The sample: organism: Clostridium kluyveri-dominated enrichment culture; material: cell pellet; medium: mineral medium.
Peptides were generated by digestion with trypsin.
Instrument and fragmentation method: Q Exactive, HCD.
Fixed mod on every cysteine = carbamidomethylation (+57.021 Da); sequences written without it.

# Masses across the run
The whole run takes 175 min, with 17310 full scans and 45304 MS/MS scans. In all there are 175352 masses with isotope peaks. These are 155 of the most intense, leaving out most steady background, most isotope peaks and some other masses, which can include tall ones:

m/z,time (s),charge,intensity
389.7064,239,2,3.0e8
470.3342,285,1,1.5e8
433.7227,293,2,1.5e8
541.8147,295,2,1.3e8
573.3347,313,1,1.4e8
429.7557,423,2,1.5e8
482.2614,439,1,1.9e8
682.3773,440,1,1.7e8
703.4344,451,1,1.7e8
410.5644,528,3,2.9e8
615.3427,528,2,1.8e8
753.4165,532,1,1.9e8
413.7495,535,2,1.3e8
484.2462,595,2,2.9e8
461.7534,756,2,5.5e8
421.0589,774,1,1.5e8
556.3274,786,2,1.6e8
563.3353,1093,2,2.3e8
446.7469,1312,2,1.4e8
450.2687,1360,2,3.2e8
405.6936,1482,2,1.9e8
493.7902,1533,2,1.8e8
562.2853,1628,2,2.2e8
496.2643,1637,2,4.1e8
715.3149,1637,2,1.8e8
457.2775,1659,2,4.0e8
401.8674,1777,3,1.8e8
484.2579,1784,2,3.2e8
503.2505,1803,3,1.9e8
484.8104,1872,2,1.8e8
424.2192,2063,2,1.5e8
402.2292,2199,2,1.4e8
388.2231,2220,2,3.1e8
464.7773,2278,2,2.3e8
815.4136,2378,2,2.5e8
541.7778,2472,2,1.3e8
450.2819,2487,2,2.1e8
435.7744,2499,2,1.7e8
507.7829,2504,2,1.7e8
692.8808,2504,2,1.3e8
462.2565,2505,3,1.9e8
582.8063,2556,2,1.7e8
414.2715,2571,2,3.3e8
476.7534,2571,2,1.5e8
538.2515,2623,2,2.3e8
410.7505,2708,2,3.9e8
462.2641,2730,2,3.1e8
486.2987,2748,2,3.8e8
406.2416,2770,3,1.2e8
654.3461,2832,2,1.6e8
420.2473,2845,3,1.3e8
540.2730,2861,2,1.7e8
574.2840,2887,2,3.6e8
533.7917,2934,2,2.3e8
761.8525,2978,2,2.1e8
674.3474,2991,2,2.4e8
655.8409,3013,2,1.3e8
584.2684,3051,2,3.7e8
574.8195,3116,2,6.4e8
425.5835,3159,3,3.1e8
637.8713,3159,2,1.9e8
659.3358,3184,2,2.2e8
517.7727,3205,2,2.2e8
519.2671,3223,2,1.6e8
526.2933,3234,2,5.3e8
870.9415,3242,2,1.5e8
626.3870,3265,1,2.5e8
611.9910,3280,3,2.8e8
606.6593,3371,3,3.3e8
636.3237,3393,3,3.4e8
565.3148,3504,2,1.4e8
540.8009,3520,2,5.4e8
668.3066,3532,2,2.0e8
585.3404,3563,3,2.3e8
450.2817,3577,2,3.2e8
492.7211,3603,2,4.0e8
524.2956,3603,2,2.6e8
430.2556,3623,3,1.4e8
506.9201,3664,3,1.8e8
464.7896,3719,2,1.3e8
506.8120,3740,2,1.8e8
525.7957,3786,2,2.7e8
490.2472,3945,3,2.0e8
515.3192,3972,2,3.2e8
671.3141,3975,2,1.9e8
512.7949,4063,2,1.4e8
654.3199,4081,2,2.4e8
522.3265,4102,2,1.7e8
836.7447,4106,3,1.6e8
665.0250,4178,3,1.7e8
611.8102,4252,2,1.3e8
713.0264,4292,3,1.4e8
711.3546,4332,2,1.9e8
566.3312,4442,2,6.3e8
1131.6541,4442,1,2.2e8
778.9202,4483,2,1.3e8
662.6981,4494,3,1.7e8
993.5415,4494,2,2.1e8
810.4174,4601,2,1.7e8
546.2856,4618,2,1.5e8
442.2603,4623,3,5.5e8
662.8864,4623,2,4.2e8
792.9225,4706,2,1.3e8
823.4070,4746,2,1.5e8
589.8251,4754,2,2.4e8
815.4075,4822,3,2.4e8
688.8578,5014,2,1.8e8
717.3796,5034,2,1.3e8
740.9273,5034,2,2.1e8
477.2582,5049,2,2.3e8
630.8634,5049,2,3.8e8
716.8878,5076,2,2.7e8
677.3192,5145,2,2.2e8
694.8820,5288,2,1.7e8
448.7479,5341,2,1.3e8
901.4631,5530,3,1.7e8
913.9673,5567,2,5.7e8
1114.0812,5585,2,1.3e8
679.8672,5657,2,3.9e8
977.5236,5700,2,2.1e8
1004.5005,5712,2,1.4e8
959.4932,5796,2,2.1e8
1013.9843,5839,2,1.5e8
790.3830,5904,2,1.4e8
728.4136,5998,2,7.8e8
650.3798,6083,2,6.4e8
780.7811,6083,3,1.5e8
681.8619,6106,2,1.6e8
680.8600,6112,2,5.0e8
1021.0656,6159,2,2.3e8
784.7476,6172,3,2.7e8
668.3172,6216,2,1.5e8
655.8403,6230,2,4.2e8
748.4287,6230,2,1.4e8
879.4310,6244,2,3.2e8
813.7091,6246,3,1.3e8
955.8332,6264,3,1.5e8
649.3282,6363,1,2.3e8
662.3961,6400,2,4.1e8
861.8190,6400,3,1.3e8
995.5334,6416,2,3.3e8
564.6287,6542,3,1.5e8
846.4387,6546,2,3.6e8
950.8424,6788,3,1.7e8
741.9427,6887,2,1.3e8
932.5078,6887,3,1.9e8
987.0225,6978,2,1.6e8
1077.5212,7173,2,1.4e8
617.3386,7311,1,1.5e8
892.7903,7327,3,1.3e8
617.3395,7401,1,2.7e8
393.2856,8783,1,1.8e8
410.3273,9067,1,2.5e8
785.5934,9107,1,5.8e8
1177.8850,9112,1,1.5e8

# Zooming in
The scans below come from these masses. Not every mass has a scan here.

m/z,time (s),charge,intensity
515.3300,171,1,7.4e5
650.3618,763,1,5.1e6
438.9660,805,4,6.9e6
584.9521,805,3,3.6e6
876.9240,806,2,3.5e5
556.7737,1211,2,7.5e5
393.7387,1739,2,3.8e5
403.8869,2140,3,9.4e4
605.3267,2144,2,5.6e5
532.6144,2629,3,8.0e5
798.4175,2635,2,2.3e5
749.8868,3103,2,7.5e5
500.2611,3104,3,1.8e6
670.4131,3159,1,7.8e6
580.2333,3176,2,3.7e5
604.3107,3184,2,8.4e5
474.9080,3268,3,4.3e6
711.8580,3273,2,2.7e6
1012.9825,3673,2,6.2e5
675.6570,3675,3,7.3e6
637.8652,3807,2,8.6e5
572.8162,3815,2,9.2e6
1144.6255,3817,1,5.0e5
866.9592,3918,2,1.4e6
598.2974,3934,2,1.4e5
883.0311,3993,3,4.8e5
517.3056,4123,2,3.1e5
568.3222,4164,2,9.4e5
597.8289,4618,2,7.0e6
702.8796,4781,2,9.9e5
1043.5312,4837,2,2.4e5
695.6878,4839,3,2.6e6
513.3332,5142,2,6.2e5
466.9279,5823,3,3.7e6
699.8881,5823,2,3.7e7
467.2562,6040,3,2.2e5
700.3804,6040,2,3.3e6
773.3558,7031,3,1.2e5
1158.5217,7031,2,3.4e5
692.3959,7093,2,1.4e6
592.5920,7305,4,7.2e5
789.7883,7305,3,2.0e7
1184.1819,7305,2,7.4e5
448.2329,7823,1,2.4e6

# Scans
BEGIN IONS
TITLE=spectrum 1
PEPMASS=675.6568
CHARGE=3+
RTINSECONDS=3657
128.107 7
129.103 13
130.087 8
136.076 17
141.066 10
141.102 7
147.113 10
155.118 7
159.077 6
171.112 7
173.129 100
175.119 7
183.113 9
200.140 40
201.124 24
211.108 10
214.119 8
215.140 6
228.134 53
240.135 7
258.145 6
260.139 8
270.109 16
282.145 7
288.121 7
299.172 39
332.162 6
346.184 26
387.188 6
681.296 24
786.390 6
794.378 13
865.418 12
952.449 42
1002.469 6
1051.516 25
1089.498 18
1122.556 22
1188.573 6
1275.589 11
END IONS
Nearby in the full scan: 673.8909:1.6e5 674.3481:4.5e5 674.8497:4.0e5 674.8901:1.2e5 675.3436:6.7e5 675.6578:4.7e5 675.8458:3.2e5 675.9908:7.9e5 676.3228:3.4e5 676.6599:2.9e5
Proposed peptides:
- SLGTEVYSVSTDTHYTHK - 90%
Labelled peaks: 129.103 y1-H2O; 130.087 y1-NH3; 136.076 imm. Y; 147.113 y1; 173.129 a2; 183.113 b2-H2O; 201.124 b2; 240.135 b3-H2O; 258.145 b3; 270.109 int. GTE-H2O; 288.121 int. GTE; 387.188 int. GTEV; 786.390 y6; 1002.469 y8; 1089.498 y9; 1188.573 y10; 1275.589 y11

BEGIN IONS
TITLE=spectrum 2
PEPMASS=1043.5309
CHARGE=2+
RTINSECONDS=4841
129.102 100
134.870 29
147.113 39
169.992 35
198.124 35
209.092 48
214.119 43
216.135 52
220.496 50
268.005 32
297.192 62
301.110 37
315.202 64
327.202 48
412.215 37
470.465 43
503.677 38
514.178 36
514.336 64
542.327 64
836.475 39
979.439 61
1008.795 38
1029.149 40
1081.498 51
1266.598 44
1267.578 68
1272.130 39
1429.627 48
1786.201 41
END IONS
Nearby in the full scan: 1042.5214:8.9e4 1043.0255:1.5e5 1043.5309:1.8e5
Proposed peptides:
- SKVNIIYWTGTGNTEAMAK with an M+2 precursor - 90%
Labelled peaks: 129.102 y1-H2O; 147.113 y1; 198.124 b2-H2O; 216.135 b2; 297.192 b3-H2O; 315.202 b3; 327.202 int. VNI; 412.215 b4-NH3; 514.336 a5; 542.327 b5; 979.439 y10; 1266.598 y12; 1429.627 y13

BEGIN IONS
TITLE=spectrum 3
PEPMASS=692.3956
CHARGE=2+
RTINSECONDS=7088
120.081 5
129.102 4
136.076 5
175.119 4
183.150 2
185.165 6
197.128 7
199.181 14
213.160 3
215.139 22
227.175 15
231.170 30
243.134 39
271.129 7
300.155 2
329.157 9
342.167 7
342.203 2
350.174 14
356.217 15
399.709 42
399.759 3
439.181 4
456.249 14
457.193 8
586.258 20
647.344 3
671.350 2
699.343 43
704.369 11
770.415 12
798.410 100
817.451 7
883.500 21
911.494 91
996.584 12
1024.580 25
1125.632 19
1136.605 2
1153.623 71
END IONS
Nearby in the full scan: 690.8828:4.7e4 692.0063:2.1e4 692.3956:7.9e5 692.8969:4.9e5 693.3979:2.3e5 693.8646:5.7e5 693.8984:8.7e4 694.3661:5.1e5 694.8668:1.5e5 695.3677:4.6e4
Proposed peptides:
- RGDGAELVILELV - 99%
Labelled peaks: 199.181 int. IL-CO; 213.160 y2-H2O; 215.139 int. EL-CO; 227.175 int. IL; 231.170 y2; 243.134 int. EL; 329.157 b3; 342.203 y3-H2O; 350.174 b7++; 356.217 int. ILE; 399.709 b8++; 456.249 b9++; 586.258 b6; 671.350 a7; 699.343 b7; 770.415 a8; 798.410 b8; 883.500 a9; 911.494 b9; 996.584 a10; 1024.580 b10; 1125.632 a11; 1136.605 b11-NH3; 1153.623 b11

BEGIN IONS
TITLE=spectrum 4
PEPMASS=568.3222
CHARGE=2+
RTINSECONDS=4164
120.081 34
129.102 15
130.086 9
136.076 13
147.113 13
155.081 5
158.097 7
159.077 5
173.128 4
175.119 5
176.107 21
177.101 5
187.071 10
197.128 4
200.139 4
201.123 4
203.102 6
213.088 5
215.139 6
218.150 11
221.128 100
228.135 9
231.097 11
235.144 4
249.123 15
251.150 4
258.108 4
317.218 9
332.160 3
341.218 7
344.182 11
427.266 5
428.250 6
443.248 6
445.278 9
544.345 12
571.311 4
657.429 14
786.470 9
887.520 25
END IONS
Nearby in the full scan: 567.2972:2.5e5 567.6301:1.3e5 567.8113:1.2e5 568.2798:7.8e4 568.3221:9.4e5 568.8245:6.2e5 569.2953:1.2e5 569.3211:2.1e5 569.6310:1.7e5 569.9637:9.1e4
Proposed peptides:
- TFTELVQVAK - 99%
Labelled peaks: 120.081 imm. F; 129.102 y1-H2O; 130.086 y1-NH3; 147.113 y1; 200.139 y2-H2O; 201.123 y2-NH3; 203.102 int. TE-CO; 213.088 int. TE-H2O; 218.150 y2; 221.128 a2; 228.135 int. VQ; 231.097 int. TE; 249.123 b2; 317.218 y3; 332.160 b3-H2O; 341.218 int. LVQ; 344.182 int. TEL; 427.266 y4-H2O; 428.250 y4-NH3; 443.248 int. TELV; 445.278 y4; 544.345 y5; 657.429 y6; 786.470 y7; 887.520 y8

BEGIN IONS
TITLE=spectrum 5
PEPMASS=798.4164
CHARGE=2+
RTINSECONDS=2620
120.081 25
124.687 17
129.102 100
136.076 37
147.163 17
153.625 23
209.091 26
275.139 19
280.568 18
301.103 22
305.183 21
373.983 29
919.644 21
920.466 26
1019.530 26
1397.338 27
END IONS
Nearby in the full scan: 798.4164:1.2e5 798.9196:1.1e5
Proposed peptides:
- KYLGDVASSEQIGTK - 60%
- other - 40%
Labelled peaks: 129.102 y1-H2O; 136.076 imm. Y; 275.139 b2-NH3; 305.183 y3; 920.466 y9; 1019.530 y10

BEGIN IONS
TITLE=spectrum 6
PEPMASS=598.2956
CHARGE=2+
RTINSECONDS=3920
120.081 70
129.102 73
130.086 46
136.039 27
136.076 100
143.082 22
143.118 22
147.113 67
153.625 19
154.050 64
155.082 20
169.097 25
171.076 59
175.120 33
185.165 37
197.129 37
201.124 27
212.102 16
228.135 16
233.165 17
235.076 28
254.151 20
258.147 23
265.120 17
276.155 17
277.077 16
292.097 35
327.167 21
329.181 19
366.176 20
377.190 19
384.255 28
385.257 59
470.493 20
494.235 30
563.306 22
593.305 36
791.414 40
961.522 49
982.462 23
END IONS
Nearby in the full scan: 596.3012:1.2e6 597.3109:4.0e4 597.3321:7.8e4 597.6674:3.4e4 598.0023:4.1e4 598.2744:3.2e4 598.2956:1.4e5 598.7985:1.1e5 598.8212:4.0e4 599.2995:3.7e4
Proposed peptides:
- SM[Oxidation]GIDISSLEK - 99%
Labelled peaks: 129.102 y1-H2O; 130.086 y1-NH3; 147.113 y1; 171.076 b2-CH4SO; 235.076 b2; 258.147 y2-H2O; 276.155 y2; 292.097 b3; 563.306 y5; 791.414 y7; 961.522 y9

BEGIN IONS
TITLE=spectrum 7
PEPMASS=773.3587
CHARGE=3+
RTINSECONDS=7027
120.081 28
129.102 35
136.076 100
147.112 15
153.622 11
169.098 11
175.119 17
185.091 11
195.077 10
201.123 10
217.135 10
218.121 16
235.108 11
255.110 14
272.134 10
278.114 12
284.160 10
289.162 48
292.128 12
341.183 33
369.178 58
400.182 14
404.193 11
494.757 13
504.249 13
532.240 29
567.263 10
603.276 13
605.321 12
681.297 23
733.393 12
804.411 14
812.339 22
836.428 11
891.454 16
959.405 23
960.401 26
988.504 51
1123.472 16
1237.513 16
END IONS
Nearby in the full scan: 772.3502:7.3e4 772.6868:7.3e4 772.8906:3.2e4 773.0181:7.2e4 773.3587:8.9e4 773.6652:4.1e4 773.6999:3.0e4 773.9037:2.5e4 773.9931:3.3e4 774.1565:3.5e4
Proposed peptides:
- TQSTIGTNLYNYFMNYDNR with an M+3 precursor - 70%
- TQSTIGTNLYN[Deamidated]YFMNYDNR with an M+2 precursor - 15%
- other - 15%
Deamidation and a 13C precursor both add about 1 Da.
Labelled peaks, taking the likeliest candidate: 120.081 imm. F; 136.076 imm. Y; 175.119 y1; 272.134 y2-NH3; 289.162 y2; 400.182 b4-H2O; 404.193 y3; 681.297 y5; 812.339 y6; 959.405 y7; 960.401 y7 iso1

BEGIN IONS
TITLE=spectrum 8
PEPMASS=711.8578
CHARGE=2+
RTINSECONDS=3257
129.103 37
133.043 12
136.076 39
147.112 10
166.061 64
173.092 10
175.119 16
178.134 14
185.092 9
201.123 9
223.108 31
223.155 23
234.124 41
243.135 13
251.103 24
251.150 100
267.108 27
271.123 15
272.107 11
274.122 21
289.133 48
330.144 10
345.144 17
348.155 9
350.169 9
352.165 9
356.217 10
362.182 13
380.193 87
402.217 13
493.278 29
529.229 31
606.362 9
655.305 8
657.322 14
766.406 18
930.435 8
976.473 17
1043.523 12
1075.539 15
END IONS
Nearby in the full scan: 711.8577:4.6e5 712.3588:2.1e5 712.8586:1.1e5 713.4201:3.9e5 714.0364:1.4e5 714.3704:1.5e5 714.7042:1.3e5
Proposed peptides:
- IHEIICKPSYY - 99%
Labelled peaks: 133.043 imm. C(cam); 136.076 imm. Y; 185.092 int. PS; 223.108 int. SY-CO; 223.155 a2; 243.135 int. EI; 251.103 int. SY; 251.150 b2; 267.108 int. HE; 274.122 int. IC; 289.133 int. CK; 330.144 int. PSY-H2O; 345.144 y2; 348.155 int. PSY; 356.217 int. EII; 362.182 b3-H2O; 380.193 b3; 402.217 int. ICK; 493.278 b4; 529.229 y4; 606.362 b5; 655.305 y10++; 657.322 y5; 930.435 y7; 1043.523 y8

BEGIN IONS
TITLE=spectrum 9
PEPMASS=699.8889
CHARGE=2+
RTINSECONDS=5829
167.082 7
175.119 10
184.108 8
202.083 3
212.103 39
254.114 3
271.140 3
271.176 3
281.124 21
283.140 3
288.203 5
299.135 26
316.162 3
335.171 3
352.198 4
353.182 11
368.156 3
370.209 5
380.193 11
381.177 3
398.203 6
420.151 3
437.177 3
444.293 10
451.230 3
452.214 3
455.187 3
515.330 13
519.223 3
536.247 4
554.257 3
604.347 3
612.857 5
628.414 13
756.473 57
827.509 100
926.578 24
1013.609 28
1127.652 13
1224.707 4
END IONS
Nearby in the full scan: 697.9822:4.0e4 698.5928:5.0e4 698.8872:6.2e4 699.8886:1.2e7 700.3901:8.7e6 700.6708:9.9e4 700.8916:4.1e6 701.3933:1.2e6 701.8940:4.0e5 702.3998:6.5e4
Proposed peptides:
- SSPNSVAGALAGVLR - 99%
Labelled peaks: 175.119 y1; 184.108 int. PN-CO; 202.083 int. NS; 212.103 int. PN; 254.114 b3-H2O; 271.176 y2-NH3; 281.124 int. SPN-H2O; 288.203 y2; 299.135 int. SPN; 368.156 b4-H2O; 398.203 int. PNSV; 444.293 y4; 455.187 b5-H2O; 515.330 y5; 554.257 b6-H2O; 604.347 y13-NH3++; 612.857 y13++; 628.414 y6; 756.473 y8; 827.509 y9; 926.578 y10; 1013.609 y11; 1127.652 y12; 1224.707 y13

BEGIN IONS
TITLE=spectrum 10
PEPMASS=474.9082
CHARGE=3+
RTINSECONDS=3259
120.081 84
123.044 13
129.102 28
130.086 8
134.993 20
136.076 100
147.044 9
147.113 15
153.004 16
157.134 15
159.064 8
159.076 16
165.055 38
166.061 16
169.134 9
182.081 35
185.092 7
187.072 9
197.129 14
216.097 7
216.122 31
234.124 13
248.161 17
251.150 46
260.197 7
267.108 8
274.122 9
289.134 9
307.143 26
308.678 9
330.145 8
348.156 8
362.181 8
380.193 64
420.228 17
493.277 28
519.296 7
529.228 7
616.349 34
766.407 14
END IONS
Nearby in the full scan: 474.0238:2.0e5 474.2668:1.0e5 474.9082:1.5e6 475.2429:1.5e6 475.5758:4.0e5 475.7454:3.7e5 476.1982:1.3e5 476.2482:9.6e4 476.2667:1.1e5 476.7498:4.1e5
The same neutral mass as scan 8, in a different charge state and at about the same time. The peaks in common include that scan's b2, b3, b4 and y4.
Proposed peptides:
- IHEIICKPSYY - 99%
Labelled peaks: 136.076 imm. Y; 182.081 y1; 251.150 b2; 330.145 int. PSY-H2O; 348.156 int. PSY; 362.181 b3-H2O; 380.193 b3; 493.277 b4; 529.228 y4

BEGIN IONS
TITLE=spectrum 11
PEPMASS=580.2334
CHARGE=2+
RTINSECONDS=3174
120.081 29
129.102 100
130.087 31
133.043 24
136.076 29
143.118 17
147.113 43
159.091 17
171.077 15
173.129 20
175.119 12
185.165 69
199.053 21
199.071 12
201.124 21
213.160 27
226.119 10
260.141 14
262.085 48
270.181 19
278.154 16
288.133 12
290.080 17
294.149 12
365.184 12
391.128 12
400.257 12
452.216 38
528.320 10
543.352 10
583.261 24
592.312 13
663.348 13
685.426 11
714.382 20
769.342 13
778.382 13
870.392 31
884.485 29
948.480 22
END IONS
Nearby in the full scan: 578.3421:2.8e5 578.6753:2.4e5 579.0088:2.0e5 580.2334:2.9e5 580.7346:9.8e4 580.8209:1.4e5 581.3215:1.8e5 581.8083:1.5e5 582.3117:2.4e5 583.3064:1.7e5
Proposed peptides:
- CETWMSSMK - 99%
Labelled peaks: 129.102 y1-H2O; 130.087 y1-NH3; 133.043 a1; 147.113 y1; 159.091 imm. W; 260.141 y2-H2O; 262.085 a2; 278.154 y2; 290.080 b2; 365.184 y3; 391.128 b3; 452.216 y4; 583.261 y5; 769.342 y6; 870.392 y7

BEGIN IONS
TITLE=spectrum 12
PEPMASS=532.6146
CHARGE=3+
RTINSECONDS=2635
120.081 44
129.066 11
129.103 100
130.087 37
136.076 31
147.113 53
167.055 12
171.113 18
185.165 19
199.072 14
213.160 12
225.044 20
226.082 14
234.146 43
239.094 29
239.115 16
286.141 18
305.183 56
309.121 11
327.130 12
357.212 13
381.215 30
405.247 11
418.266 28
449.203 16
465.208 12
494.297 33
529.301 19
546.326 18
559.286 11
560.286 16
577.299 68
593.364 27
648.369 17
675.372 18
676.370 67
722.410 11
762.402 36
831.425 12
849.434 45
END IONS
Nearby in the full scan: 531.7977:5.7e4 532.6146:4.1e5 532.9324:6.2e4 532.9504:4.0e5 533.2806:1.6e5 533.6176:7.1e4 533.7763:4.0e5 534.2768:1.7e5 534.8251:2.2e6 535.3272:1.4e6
Proposed peptides:
- KYLGDVASSEQIGTK - 99%
Labelled peaks: 129.103 y1-H2O; 130.087 y1-NH3; 136.076 imm. Y; 147.113 y1; 171.113 int. LG; 286.141 int. LGD; 305.183 y3; 405.247 b3; 418.266 y4; 449.203 int. YLGD; 529.301 y5-NH3; 546.326 y5; 559.286 b5-H2O; 577.299 b5; 648.369 a6; 675.372 y6; 676.370 b6; 762.402 y7; 831.425 y8-H2O; 849.434 y8

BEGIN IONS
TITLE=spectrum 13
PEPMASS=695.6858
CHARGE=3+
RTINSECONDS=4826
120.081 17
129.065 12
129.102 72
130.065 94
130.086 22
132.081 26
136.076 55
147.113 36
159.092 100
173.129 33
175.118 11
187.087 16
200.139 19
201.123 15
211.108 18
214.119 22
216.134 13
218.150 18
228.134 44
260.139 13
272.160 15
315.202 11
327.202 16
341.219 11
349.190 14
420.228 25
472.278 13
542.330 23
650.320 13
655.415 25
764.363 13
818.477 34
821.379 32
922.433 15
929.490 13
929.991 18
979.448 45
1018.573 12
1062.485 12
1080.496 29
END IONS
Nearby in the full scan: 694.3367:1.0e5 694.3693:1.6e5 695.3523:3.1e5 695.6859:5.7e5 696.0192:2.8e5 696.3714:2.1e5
Proposed peptides:
- SKVNIIYWTGTGNTEAMAK with an M+1 precursor - 99%
Labelled peaks: 129.102 y1-H2O; 130.086 y1-NH3; 136.076 imm. Y; 147.113 y1; 159.092 imm. W; 200.139 y2-H2O; 201.123 y2-NH3; 214.119 int. VN; 216.134 b2; 218.150 y2; 228.134 int. NI; 315.202 b3; 327.202 int. VNI; 341.219 int. NII; 349.190 y3; 420.228 y4; 542.330 b5; 650.320 y6; 655.415 b6; 764.363 y7; 818.477 b7; 821.379 y8; 922.433 y9; 979.448 y10; 1062.485 y11-H2O; 1080.496 y11

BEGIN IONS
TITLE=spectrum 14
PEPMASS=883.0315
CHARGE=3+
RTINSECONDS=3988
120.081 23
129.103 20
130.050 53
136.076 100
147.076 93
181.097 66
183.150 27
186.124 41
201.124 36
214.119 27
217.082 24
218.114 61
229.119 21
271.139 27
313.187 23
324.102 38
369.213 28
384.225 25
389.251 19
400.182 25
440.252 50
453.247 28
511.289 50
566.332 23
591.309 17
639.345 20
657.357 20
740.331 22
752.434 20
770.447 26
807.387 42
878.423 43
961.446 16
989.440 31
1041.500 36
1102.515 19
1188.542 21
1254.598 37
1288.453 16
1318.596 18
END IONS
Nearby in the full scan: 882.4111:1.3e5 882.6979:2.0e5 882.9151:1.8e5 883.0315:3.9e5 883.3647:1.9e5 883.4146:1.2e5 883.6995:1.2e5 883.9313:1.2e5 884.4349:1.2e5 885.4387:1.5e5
Proposed peptides:
- YCQSCGM[Oxidation]PLSEEFYASESDNKK with an M+1 precursor - 90%
Labelled peaks: 120.081 imm. F; 129.103 y1-H2O; 136.076 imm. Y; 324.102 b2; 389.251 y3; 591.309 y5; 807.387 y7; 878.423 y8; 1041.500 y9; 1188.542 y10

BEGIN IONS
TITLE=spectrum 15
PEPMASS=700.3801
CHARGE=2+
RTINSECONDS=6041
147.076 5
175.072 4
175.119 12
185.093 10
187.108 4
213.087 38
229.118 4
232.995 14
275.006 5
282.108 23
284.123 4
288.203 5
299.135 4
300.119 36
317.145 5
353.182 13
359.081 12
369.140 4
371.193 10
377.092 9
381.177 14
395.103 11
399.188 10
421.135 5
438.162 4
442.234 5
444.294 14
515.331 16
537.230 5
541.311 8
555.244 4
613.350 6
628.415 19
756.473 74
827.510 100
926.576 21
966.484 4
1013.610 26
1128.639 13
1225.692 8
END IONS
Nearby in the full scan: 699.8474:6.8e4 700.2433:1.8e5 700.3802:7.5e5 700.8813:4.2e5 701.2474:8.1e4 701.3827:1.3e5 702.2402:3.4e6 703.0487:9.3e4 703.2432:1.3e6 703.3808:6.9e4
Compared with scan 9, this peptide measures about 0.98 Da heavier. The peaks in common include scan 9's y2, y4, y5, y6, y8, y9, y10 and y11. Moved by the same mass, divided by the ion's charge: scan 9's y12 to 1128.639, y13 to 1225.692, y13++ to 613.350.
Proposed peptides:
- SSPN[Deamidated]SVAGALAGVLR - 99%
Labelled peaks: 147.076 a2; 175.072 b2; 175.119 y1; 185.093 int. SP; 187.108 int. SV; 213.087 int. PN[Deamidated]; 282.108 int. SPN[Deamidated]-H2O; 288.203 y2; 300.119 int. SPN[Deamidated]; 369.140 b4-H2O; 399.188 int. PN[Deamidated]SV; 444.294 y4; 515.331 y5; 555.244 b6-H2O; 613.350 y13++; 628.415 y6; 756.473 y8; 827.510 y9; 926.576 y10; 1013.610 y11; 1128.639 y12; 1225.692 y13

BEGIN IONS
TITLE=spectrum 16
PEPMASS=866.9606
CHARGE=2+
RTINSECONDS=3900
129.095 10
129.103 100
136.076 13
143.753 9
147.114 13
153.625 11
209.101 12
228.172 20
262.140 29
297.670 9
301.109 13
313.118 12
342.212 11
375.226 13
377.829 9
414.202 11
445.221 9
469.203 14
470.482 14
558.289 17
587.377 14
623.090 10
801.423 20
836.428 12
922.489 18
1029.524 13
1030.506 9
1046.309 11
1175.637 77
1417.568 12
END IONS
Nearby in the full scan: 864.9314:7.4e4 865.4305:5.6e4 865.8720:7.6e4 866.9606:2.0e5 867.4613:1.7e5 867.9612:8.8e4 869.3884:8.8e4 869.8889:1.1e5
Proposed peptides:
- VKNSEPGVGYDVLLDK - 75%
- other - 25%
Labelled peaks: 129.103 y1-H2O; 136.076 imm. Y; 147.114 y1; 228.172 b2; 262.140 y2; 342.212 b3; 375.226 y3; 558.289 b5; 587.377 y5; 922.489 y8; 1175.637 y11

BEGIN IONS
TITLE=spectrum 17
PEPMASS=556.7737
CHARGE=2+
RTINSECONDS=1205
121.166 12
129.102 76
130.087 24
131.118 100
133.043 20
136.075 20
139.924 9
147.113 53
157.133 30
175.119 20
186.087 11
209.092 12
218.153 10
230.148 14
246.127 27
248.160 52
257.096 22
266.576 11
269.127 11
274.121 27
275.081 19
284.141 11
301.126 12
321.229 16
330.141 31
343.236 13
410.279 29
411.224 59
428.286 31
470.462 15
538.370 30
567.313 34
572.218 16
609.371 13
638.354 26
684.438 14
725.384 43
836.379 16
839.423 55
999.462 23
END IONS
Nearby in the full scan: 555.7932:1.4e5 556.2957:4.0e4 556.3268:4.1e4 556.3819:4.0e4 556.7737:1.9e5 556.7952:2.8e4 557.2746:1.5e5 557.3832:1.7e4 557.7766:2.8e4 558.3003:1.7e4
Proposed peptides:
- LCNSAGVYTK - 99%
Labelled peaks: 129.102 y1-H2O; 130.087 y1-NH3; 133.043 imm. C(cam); 136.075 imm. Y; 147.113 y1; 230.148 y2-H2O; 246.127 a2; 248.160 y2; 274.121 b2; 275.081 int. CN; 330.141 int. NSAG; 411.224 y3; 567.313 y5; 638.354 y6; 725.384 y7; 839.423 y8; 999.462 y9

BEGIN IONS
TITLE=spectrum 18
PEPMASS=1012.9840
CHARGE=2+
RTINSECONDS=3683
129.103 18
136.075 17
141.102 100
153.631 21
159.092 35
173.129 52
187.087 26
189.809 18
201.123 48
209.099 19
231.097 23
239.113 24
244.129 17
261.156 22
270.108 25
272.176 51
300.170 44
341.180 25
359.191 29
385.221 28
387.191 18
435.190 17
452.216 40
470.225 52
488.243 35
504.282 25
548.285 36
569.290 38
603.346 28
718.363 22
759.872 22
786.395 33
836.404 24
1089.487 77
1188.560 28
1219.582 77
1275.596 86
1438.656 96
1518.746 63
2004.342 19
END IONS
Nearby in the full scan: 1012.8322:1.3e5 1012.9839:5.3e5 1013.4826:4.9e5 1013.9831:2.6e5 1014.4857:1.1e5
The same neutral mass as scan 1, in a different charge state and at about the same time. Shared peaks include scan 1's b2, y6, y9, y10 and y11.
Proposed peptides:
- SLGTEVYSVSTDTHYTHK - 99%
Labelled peaks: 129.103 y1-H2O; 136.075 imm. Y; 173.129 a2; 201.123 b2; 231.097 int. TE; 239.113 int. TH; 341.180 b4-H2O; 359.191 b4; 385.221 y3; 470.225 b5-H2O; 488.243 b5; 548.285 y4; 569.290 b6-H2O; 786.395 y6; 1089.487 y9; 1188.560 y10; 1275.596 y11; 1438.656 y12

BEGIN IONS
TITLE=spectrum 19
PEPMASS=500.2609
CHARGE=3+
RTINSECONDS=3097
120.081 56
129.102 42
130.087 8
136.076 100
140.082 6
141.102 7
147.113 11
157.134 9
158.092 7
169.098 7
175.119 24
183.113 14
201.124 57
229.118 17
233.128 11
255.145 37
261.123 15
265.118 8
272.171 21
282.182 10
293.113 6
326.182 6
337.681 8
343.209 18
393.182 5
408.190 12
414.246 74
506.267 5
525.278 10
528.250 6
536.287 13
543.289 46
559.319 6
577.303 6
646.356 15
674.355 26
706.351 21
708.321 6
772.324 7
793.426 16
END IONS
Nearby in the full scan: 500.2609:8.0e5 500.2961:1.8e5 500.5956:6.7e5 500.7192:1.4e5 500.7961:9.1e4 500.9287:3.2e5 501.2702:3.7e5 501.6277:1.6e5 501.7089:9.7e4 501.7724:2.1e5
Proposed peptides:
- GTVKPYFYEAAPR - 99%
Labelled peaks: 120.081 imm. F; 136.076 imm. Y; 141.102 int. AP-CO; 158.092 y1-NH3; 169.098 int. AP; 175.119 y1; 183.113 int. TV-H2O; 201.124 int. TV; 233.128 int. PY-CO; 255.145 y2-NH3; 261.123 int. PY; 265.118 int. YE-CO; 272.171 y2; 293.113 int. YE; 326.182 y3-NH3; 343.209 y3; 408.190 int. PYF; 414.246 y4; 525.278 y5-H2O; 536.287 int. KPYF; 543.289 y5; 646.356 b6; 706.351 y6; 793.426 b7

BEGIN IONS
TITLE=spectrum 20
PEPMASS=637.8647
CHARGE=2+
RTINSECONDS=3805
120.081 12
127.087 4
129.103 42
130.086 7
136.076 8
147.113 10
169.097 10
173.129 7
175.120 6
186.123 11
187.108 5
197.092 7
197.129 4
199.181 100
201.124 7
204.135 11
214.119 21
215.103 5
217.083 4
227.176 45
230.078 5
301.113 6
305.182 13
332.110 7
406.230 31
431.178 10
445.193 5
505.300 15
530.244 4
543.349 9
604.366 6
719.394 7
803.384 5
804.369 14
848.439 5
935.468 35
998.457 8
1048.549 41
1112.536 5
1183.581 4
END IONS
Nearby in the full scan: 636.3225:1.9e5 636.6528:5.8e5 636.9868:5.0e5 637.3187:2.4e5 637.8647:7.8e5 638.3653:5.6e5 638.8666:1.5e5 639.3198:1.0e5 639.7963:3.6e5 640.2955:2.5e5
Proposed peptides:
- IIISEDVVTTGK - 99%
Labelled peaks: 129.103 y1-H2O; 130.086 y1-NH3; 147.113 y1; 173.129 int. IS-CO; 186.123 y2-H2O; 187.108 y2-NH3; 199.181 a2; 201.124 int. IS; 204.135 y2; 215.103 int. DV; 217.083 int. SE; 227.176 b2; 305.182 y3; 332.110 int. SED; 406.230 y4; 431.178 int. SEDV; 445.193 int. ISED; 505.300 y5; 604.366 y6; 719.394 y7; 848.439 y8; 935.468 y9; 1048.549 y10

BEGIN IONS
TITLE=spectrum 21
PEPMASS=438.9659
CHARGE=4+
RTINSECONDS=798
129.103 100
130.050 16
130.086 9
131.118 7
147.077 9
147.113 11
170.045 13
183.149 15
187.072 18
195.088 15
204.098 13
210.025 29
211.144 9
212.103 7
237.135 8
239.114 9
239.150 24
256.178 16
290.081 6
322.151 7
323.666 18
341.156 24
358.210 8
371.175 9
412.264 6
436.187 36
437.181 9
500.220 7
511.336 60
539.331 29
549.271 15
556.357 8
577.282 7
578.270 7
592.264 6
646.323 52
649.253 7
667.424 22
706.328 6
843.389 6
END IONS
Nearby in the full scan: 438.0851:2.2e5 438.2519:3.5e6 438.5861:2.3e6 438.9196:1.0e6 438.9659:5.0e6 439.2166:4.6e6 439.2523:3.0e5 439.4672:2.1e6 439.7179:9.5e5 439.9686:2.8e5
Proposed peptides:
- IQTHSETIHEHVHGQ - 90%
Labelled peaks: 130.050 y1-NH3; 147.077 y1; 187.072 y2-NH3; 204.098 y2; 212.103 y4-NH3++; 341.156 y3; 549.271 b5-H2O; 577.282 y5; 706.328 y6; 843.389 y7

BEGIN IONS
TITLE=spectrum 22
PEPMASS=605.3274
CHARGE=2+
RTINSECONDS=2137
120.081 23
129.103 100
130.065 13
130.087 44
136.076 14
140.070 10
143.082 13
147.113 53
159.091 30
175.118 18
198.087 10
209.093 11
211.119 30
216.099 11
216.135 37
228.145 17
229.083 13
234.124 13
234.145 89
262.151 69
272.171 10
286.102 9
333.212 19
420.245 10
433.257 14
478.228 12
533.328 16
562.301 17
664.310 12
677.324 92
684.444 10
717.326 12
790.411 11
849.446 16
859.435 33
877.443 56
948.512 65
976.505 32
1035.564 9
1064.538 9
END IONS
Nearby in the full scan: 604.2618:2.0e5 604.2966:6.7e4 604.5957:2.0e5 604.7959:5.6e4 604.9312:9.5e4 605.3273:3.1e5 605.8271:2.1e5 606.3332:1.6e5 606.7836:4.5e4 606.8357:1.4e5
Proposed peptides:
- RIYEDISVSK - 99%
Labelled peaks: 129.103 y1-H2O; 130.087 y1-NH3; 136.076 imm. Y; 147.113 y1; 216.135 y2-H2O; 234.145 y2; 333.212 y3; 420.245 y4; 433.257 b3; 533.328 y5; 562.301 b4; 677.324 b5; 790.411 b6; 849.446 a7; 859.435 b7-H2O; 877.443 b7; 948.512 a8; 976.505 b8

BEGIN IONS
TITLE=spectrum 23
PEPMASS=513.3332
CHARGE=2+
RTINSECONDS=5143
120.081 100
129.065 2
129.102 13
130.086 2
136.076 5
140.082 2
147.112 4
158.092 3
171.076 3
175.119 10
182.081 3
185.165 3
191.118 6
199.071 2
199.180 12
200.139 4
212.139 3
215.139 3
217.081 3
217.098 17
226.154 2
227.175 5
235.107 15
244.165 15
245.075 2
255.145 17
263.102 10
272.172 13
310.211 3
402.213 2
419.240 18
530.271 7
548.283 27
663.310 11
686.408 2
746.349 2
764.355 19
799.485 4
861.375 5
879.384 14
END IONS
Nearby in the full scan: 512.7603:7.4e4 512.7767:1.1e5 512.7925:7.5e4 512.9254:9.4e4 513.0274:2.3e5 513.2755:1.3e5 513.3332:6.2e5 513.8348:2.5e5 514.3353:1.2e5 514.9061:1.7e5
Proposed peptides:
- IILTLIDPK - 90%
Labelled peaks: 129.102 y1-H2O; 130.086 y1-NH3; 147.112 y1; 199.180 a2; 226.154 y2-H2O; 227.175 b2; 244.165 y2; 686.408 y6; 799.485 y7

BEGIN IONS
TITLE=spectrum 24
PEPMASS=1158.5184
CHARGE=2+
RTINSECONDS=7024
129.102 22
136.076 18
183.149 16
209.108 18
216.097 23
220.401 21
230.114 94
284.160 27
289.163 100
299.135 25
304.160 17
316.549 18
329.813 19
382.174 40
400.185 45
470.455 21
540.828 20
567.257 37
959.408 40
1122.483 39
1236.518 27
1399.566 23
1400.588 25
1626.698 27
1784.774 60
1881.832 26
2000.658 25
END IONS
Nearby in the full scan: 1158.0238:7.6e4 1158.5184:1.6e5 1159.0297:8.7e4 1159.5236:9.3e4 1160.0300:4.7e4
Proposed peptides:
- TQSTIGTNLYNYFMNYDNR with an M+1 precursor - 99%
Labelled peaks: 136.076 imm. Y; 216.097 int. QS; 230.114 b2; 289.163 y2; 299.135 b3-H2O; 400.185 b4-H2O; 567.257 y4; 959.408 y7; 1122.483 y8; 1236.518 y9; 1399.566 y10; 1626.698 y12; 1784.774 y14

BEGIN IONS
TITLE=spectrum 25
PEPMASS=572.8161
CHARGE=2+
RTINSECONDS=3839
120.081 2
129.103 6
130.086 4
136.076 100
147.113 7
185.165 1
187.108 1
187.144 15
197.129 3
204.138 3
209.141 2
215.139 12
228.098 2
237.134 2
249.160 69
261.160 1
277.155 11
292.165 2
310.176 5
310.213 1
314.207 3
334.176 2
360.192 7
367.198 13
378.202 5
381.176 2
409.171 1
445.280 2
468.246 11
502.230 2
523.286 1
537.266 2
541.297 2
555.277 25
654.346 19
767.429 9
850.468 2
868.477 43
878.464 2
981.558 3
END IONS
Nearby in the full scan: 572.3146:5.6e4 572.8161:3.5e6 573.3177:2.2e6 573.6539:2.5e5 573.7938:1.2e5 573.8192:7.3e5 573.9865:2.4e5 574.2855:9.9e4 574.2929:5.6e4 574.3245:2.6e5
Proposed peptides:
- YITLVSTGYK - 99%
Labelled peaks: 129.103 y1-H2O; 130.086 y1-NH3; 136.076 imm. Y; 147.113 y1; 187.108 int. VS; 187.144 int. IT-CO; 197.129 int. IT-H2O; 215.139 int. IT; 249.160 a2; 277.155 b2; 292.165 y2-H2O; 310.176 y2; 314.207 int. TLV; 360.192 b3-H2O; 367.198 y3; 378.202 b3; 409.171 int. STGY; 468.246 y4; 537.266 y5-H2O; 555.277 y5; 654.346 y6; 767.429 y7; 850.468 y8-H2O; 868.477 y8; 981.558 y9

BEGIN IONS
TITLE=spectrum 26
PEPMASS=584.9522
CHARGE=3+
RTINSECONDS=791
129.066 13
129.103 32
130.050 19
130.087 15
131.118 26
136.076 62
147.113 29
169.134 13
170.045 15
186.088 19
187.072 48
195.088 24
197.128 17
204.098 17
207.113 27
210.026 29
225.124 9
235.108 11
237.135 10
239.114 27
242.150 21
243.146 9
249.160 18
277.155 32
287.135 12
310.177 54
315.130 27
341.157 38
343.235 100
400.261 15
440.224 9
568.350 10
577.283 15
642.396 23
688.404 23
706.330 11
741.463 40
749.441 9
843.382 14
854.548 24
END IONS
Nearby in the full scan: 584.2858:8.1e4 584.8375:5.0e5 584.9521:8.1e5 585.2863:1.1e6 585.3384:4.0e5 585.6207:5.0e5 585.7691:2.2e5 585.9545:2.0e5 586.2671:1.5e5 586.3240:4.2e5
Same neutral mass as scan 21, in a different charge state and at about the same time. Recurring here: scan 21's y2, y3, y5, y6 and y7.
Proposed peptides:
- IQTHSETIHEHVHGQ - 99%
Labelled peaks: 129.066 y1-H2O; 130.050 y1-NH3; 186.088 y2-H2O; 187.072 y2-NH3; 204.098 y2; 225.124 b2-NH3; 242.150 b2; 341.157 y3; 440.224 y4; 577.283 y5; 706.330 y6; 843.382 y7

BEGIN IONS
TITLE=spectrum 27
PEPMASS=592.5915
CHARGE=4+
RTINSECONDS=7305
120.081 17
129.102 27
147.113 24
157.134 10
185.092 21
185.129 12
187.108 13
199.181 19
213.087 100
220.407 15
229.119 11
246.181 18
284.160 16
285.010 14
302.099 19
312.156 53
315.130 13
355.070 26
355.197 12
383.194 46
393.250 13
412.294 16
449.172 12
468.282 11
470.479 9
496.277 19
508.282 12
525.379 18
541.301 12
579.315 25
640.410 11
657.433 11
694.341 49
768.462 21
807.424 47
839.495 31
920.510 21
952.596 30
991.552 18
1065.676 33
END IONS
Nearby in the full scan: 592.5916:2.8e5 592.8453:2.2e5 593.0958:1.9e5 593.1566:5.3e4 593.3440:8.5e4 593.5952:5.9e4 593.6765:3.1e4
Proposed peptides:
- KVALIDQALIPDVAILDADFVK - 99%
Labelled peaks: 120.081 imm. F; 129.102 y1-H2O; 147.113 y1; 157.134 int. AL-CO; 185.092 int. PD-CO; 185.129 int. AL; 213.087 int. PD; 229.119 int. ID; 246.181 y2; 302.099 int. DAD; 312.156 int. PDV; 315.130 int. DQA; 383.194 int. PDVA; 393.250 y3; 412.294 b4; 468.282 b9-NH3++; 496.277 y9++; 508.282 y4; 525.379 b5; 579.315 y5; 640.410 b6; 694.341 y6; 768.462 b7; 807.424 y7; 839.495 b8; 920.510 y8; 952.596 b9; 991.552 y9; 1065.676 b10

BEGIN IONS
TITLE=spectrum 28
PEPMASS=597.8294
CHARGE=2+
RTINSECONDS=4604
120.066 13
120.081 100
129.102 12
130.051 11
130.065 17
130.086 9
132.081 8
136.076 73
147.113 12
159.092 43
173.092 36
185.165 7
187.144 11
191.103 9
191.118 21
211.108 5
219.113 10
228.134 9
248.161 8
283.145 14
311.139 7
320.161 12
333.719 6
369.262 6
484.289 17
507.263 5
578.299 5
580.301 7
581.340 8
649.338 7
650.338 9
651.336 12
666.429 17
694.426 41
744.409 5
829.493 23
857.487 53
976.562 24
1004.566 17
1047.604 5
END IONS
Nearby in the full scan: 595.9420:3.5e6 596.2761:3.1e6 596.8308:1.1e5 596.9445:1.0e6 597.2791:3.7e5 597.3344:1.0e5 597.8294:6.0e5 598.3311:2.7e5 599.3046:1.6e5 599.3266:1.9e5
Proposed peptides:
- IVRDPIYFAT - 99%
Labelled peaks: 120.066 y1; 120.081 imm. F; 136.076 imm. Y; 173.092 y2-H2O; 185.165 a2; 191.103 y2; 191.118 int. FA-CO; 219.113 int. FA; 283.145 int. YF-CO; 311.139 int. YF; 320.161 y3-H2O; 369.262 b3; 484.289 b4; 581.340 b5; 666.429 a6; 694.426 b6; 829.493 a7; 857.487 b7; 976.562 a8; 1004.566 b8

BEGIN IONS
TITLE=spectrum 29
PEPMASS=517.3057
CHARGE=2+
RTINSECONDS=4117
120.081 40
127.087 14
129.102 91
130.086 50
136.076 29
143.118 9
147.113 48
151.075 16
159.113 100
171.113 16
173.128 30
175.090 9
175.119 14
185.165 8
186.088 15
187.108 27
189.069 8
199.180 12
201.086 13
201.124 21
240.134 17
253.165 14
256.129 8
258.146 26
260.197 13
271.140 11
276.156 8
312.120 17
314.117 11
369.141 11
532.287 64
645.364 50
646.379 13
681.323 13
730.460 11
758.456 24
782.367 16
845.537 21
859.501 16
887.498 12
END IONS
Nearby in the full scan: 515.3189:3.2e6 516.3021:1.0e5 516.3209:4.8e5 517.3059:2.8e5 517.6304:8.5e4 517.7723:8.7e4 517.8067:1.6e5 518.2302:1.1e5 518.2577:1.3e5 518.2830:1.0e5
Proposed peptides:
- LRFDILEK - 80%
- other - 20%
Labelled peaks: 120.081 imm. F; 129.102 y1-H2O; 130.086 y1-NH3; 147.113 y1; 253.165 b2-NH3; 258.146 y2-H2O; 276.156 y2; 532.287 b4; 730.460 a6; 758.456 b6; 859.501 a7; 887.498 b7

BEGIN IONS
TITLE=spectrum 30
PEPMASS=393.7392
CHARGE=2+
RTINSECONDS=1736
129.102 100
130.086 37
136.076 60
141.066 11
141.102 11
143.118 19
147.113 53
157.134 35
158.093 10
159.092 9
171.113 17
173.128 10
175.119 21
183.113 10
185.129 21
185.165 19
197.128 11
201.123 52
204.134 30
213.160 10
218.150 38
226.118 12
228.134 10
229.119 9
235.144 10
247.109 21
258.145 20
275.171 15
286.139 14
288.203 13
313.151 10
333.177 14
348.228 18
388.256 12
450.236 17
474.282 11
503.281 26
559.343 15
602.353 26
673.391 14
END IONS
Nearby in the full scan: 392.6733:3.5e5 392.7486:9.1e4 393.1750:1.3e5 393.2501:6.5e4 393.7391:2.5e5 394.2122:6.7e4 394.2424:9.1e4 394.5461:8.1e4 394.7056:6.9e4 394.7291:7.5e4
Proposed peptides:
- IAVGIDAK - 99%
Labelled peaks: 129.102 y1-H2O; 130.086 y1-NH3; 147.113 y1; 157.134 a2; 185.129 b2; 201.123 y2-NH3; 218.150 y2; 228.134 int. AVG; 286.139 int. GID; 333.177 y3; 503.281 y5; 602.353 y6; 673.391 y7

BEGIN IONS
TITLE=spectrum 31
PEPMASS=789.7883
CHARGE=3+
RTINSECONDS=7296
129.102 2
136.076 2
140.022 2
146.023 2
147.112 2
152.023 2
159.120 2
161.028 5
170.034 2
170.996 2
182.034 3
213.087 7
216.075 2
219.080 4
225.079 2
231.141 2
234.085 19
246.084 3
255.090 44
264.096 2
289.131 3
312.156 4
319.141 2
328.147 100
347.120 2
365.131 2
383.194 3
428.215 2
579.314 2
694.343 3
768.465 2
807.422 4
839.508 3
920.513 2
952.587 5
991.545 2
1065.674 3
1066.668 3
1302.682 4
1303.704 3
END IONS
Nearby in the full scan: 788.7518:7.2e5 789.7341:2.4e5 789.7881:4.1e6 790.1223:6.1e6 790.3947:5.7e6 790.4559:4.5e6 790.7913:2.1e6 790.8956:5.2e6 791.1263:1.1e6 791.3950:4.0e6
The same neutral mass as scan 27, at another charge and at about the same time. Recurring here: scan 27's b9, b10, y1, y5, y6, y7, y8 and y9.
Proposed peptides:
- KVALIDQALIPDVAILDADFVK - 90%
Labelled peaks: 129.102 y1-H2O; 147.112 y1; 579.314 y5; 694.343 y6; 768.465 b7; 807.422 y7; 839.508 b8; 920.513 y8; 952.587 b9; 991.545 y9; 1065.674 b10; 1302.682 y12

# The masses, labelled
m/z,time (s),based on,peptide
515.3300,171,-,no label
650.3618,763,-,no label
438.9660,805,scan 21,IQTHSETIHEHVHGQ
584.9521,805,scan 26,IQTHSETIHEHVHGQ
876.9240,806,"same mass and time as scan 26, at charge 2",IQTHSETIHEHVHGQ
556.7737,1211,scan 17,LCNSAGVYTK
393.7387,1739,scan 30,IAVGIDAK
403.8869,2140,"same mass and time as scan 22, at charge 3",RIYEDISVSK
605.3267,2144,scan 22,RIYEDISVSK
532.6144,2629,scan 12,KYLGDVASSEQIGTK
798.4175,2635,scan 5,KYLGDVASSEQIGTK (uncertain)
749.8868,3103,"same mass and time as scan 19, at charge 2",GTVKPYFYEAAPR
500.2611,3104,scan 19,GTVKPYFYEAAPR
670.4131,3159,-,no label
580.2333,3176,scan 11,CETWMSSMK
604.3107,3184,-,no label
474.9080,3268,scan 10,IHEIICKPSYY
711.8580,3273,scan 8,IHEIICKPSYY
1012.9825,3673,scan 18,SLGTEVYSVSTDTHYTHK
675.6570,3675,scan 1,SLGTEVYSVSTDTHYTHK
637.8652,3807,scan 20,IIISEDVVTTGK
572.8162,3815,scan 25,YITLVSTGYK
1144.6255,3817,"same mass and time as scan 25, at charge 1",YITLVSTGYK
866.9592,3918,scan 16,VKNSEPGVGYDVLLDK (uncertain)
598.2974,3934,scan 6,SM[Oxidation]GIDISSLEK
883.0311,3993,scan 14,YCQSCGM[Oxidation]PLSEEFYASESDNKK with an M+1 precursor
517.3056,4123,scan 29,LRFDILEK (uncertain)
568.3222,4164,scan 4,TFTELVQVAK
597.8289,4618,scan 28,IVRDPIYFAT
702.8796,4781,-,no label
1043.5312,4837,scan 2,SKVNIIYWTGTGNTEAMAK with an M+2 precursor
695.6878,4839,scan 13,SKVNIIYWTGTGNTEAMAK with an M+1 precursor
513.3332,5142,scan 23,IILTLIDPK
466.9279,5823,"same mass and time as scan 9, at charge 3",SSPNSVAGALAGVLR
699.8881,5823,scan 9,SSPNSVAGALAGVLR
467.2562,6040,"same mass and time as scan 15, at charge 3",SSPN[Deamidated]SVAGALAGVLR
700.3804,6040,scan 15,SSPN[Deamidated]SVAGALAGVLR
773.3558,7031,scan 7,TQSTIGTNLYNYFMNYDNR with an M+3 precursor (uncertain)
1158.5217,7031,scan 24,TQSTIGTNLYNYFMNYDNR with an M+1 precursor
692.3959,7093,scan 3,RGDGAELVILELV
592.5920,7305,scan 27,KVALIDQALIPDVAILDADFVK
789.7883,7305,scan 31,KVALIDQALIPDVAILDADFVK
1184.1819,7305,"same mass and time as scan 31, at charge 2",KVALIDQALIPDVAILDADFVK
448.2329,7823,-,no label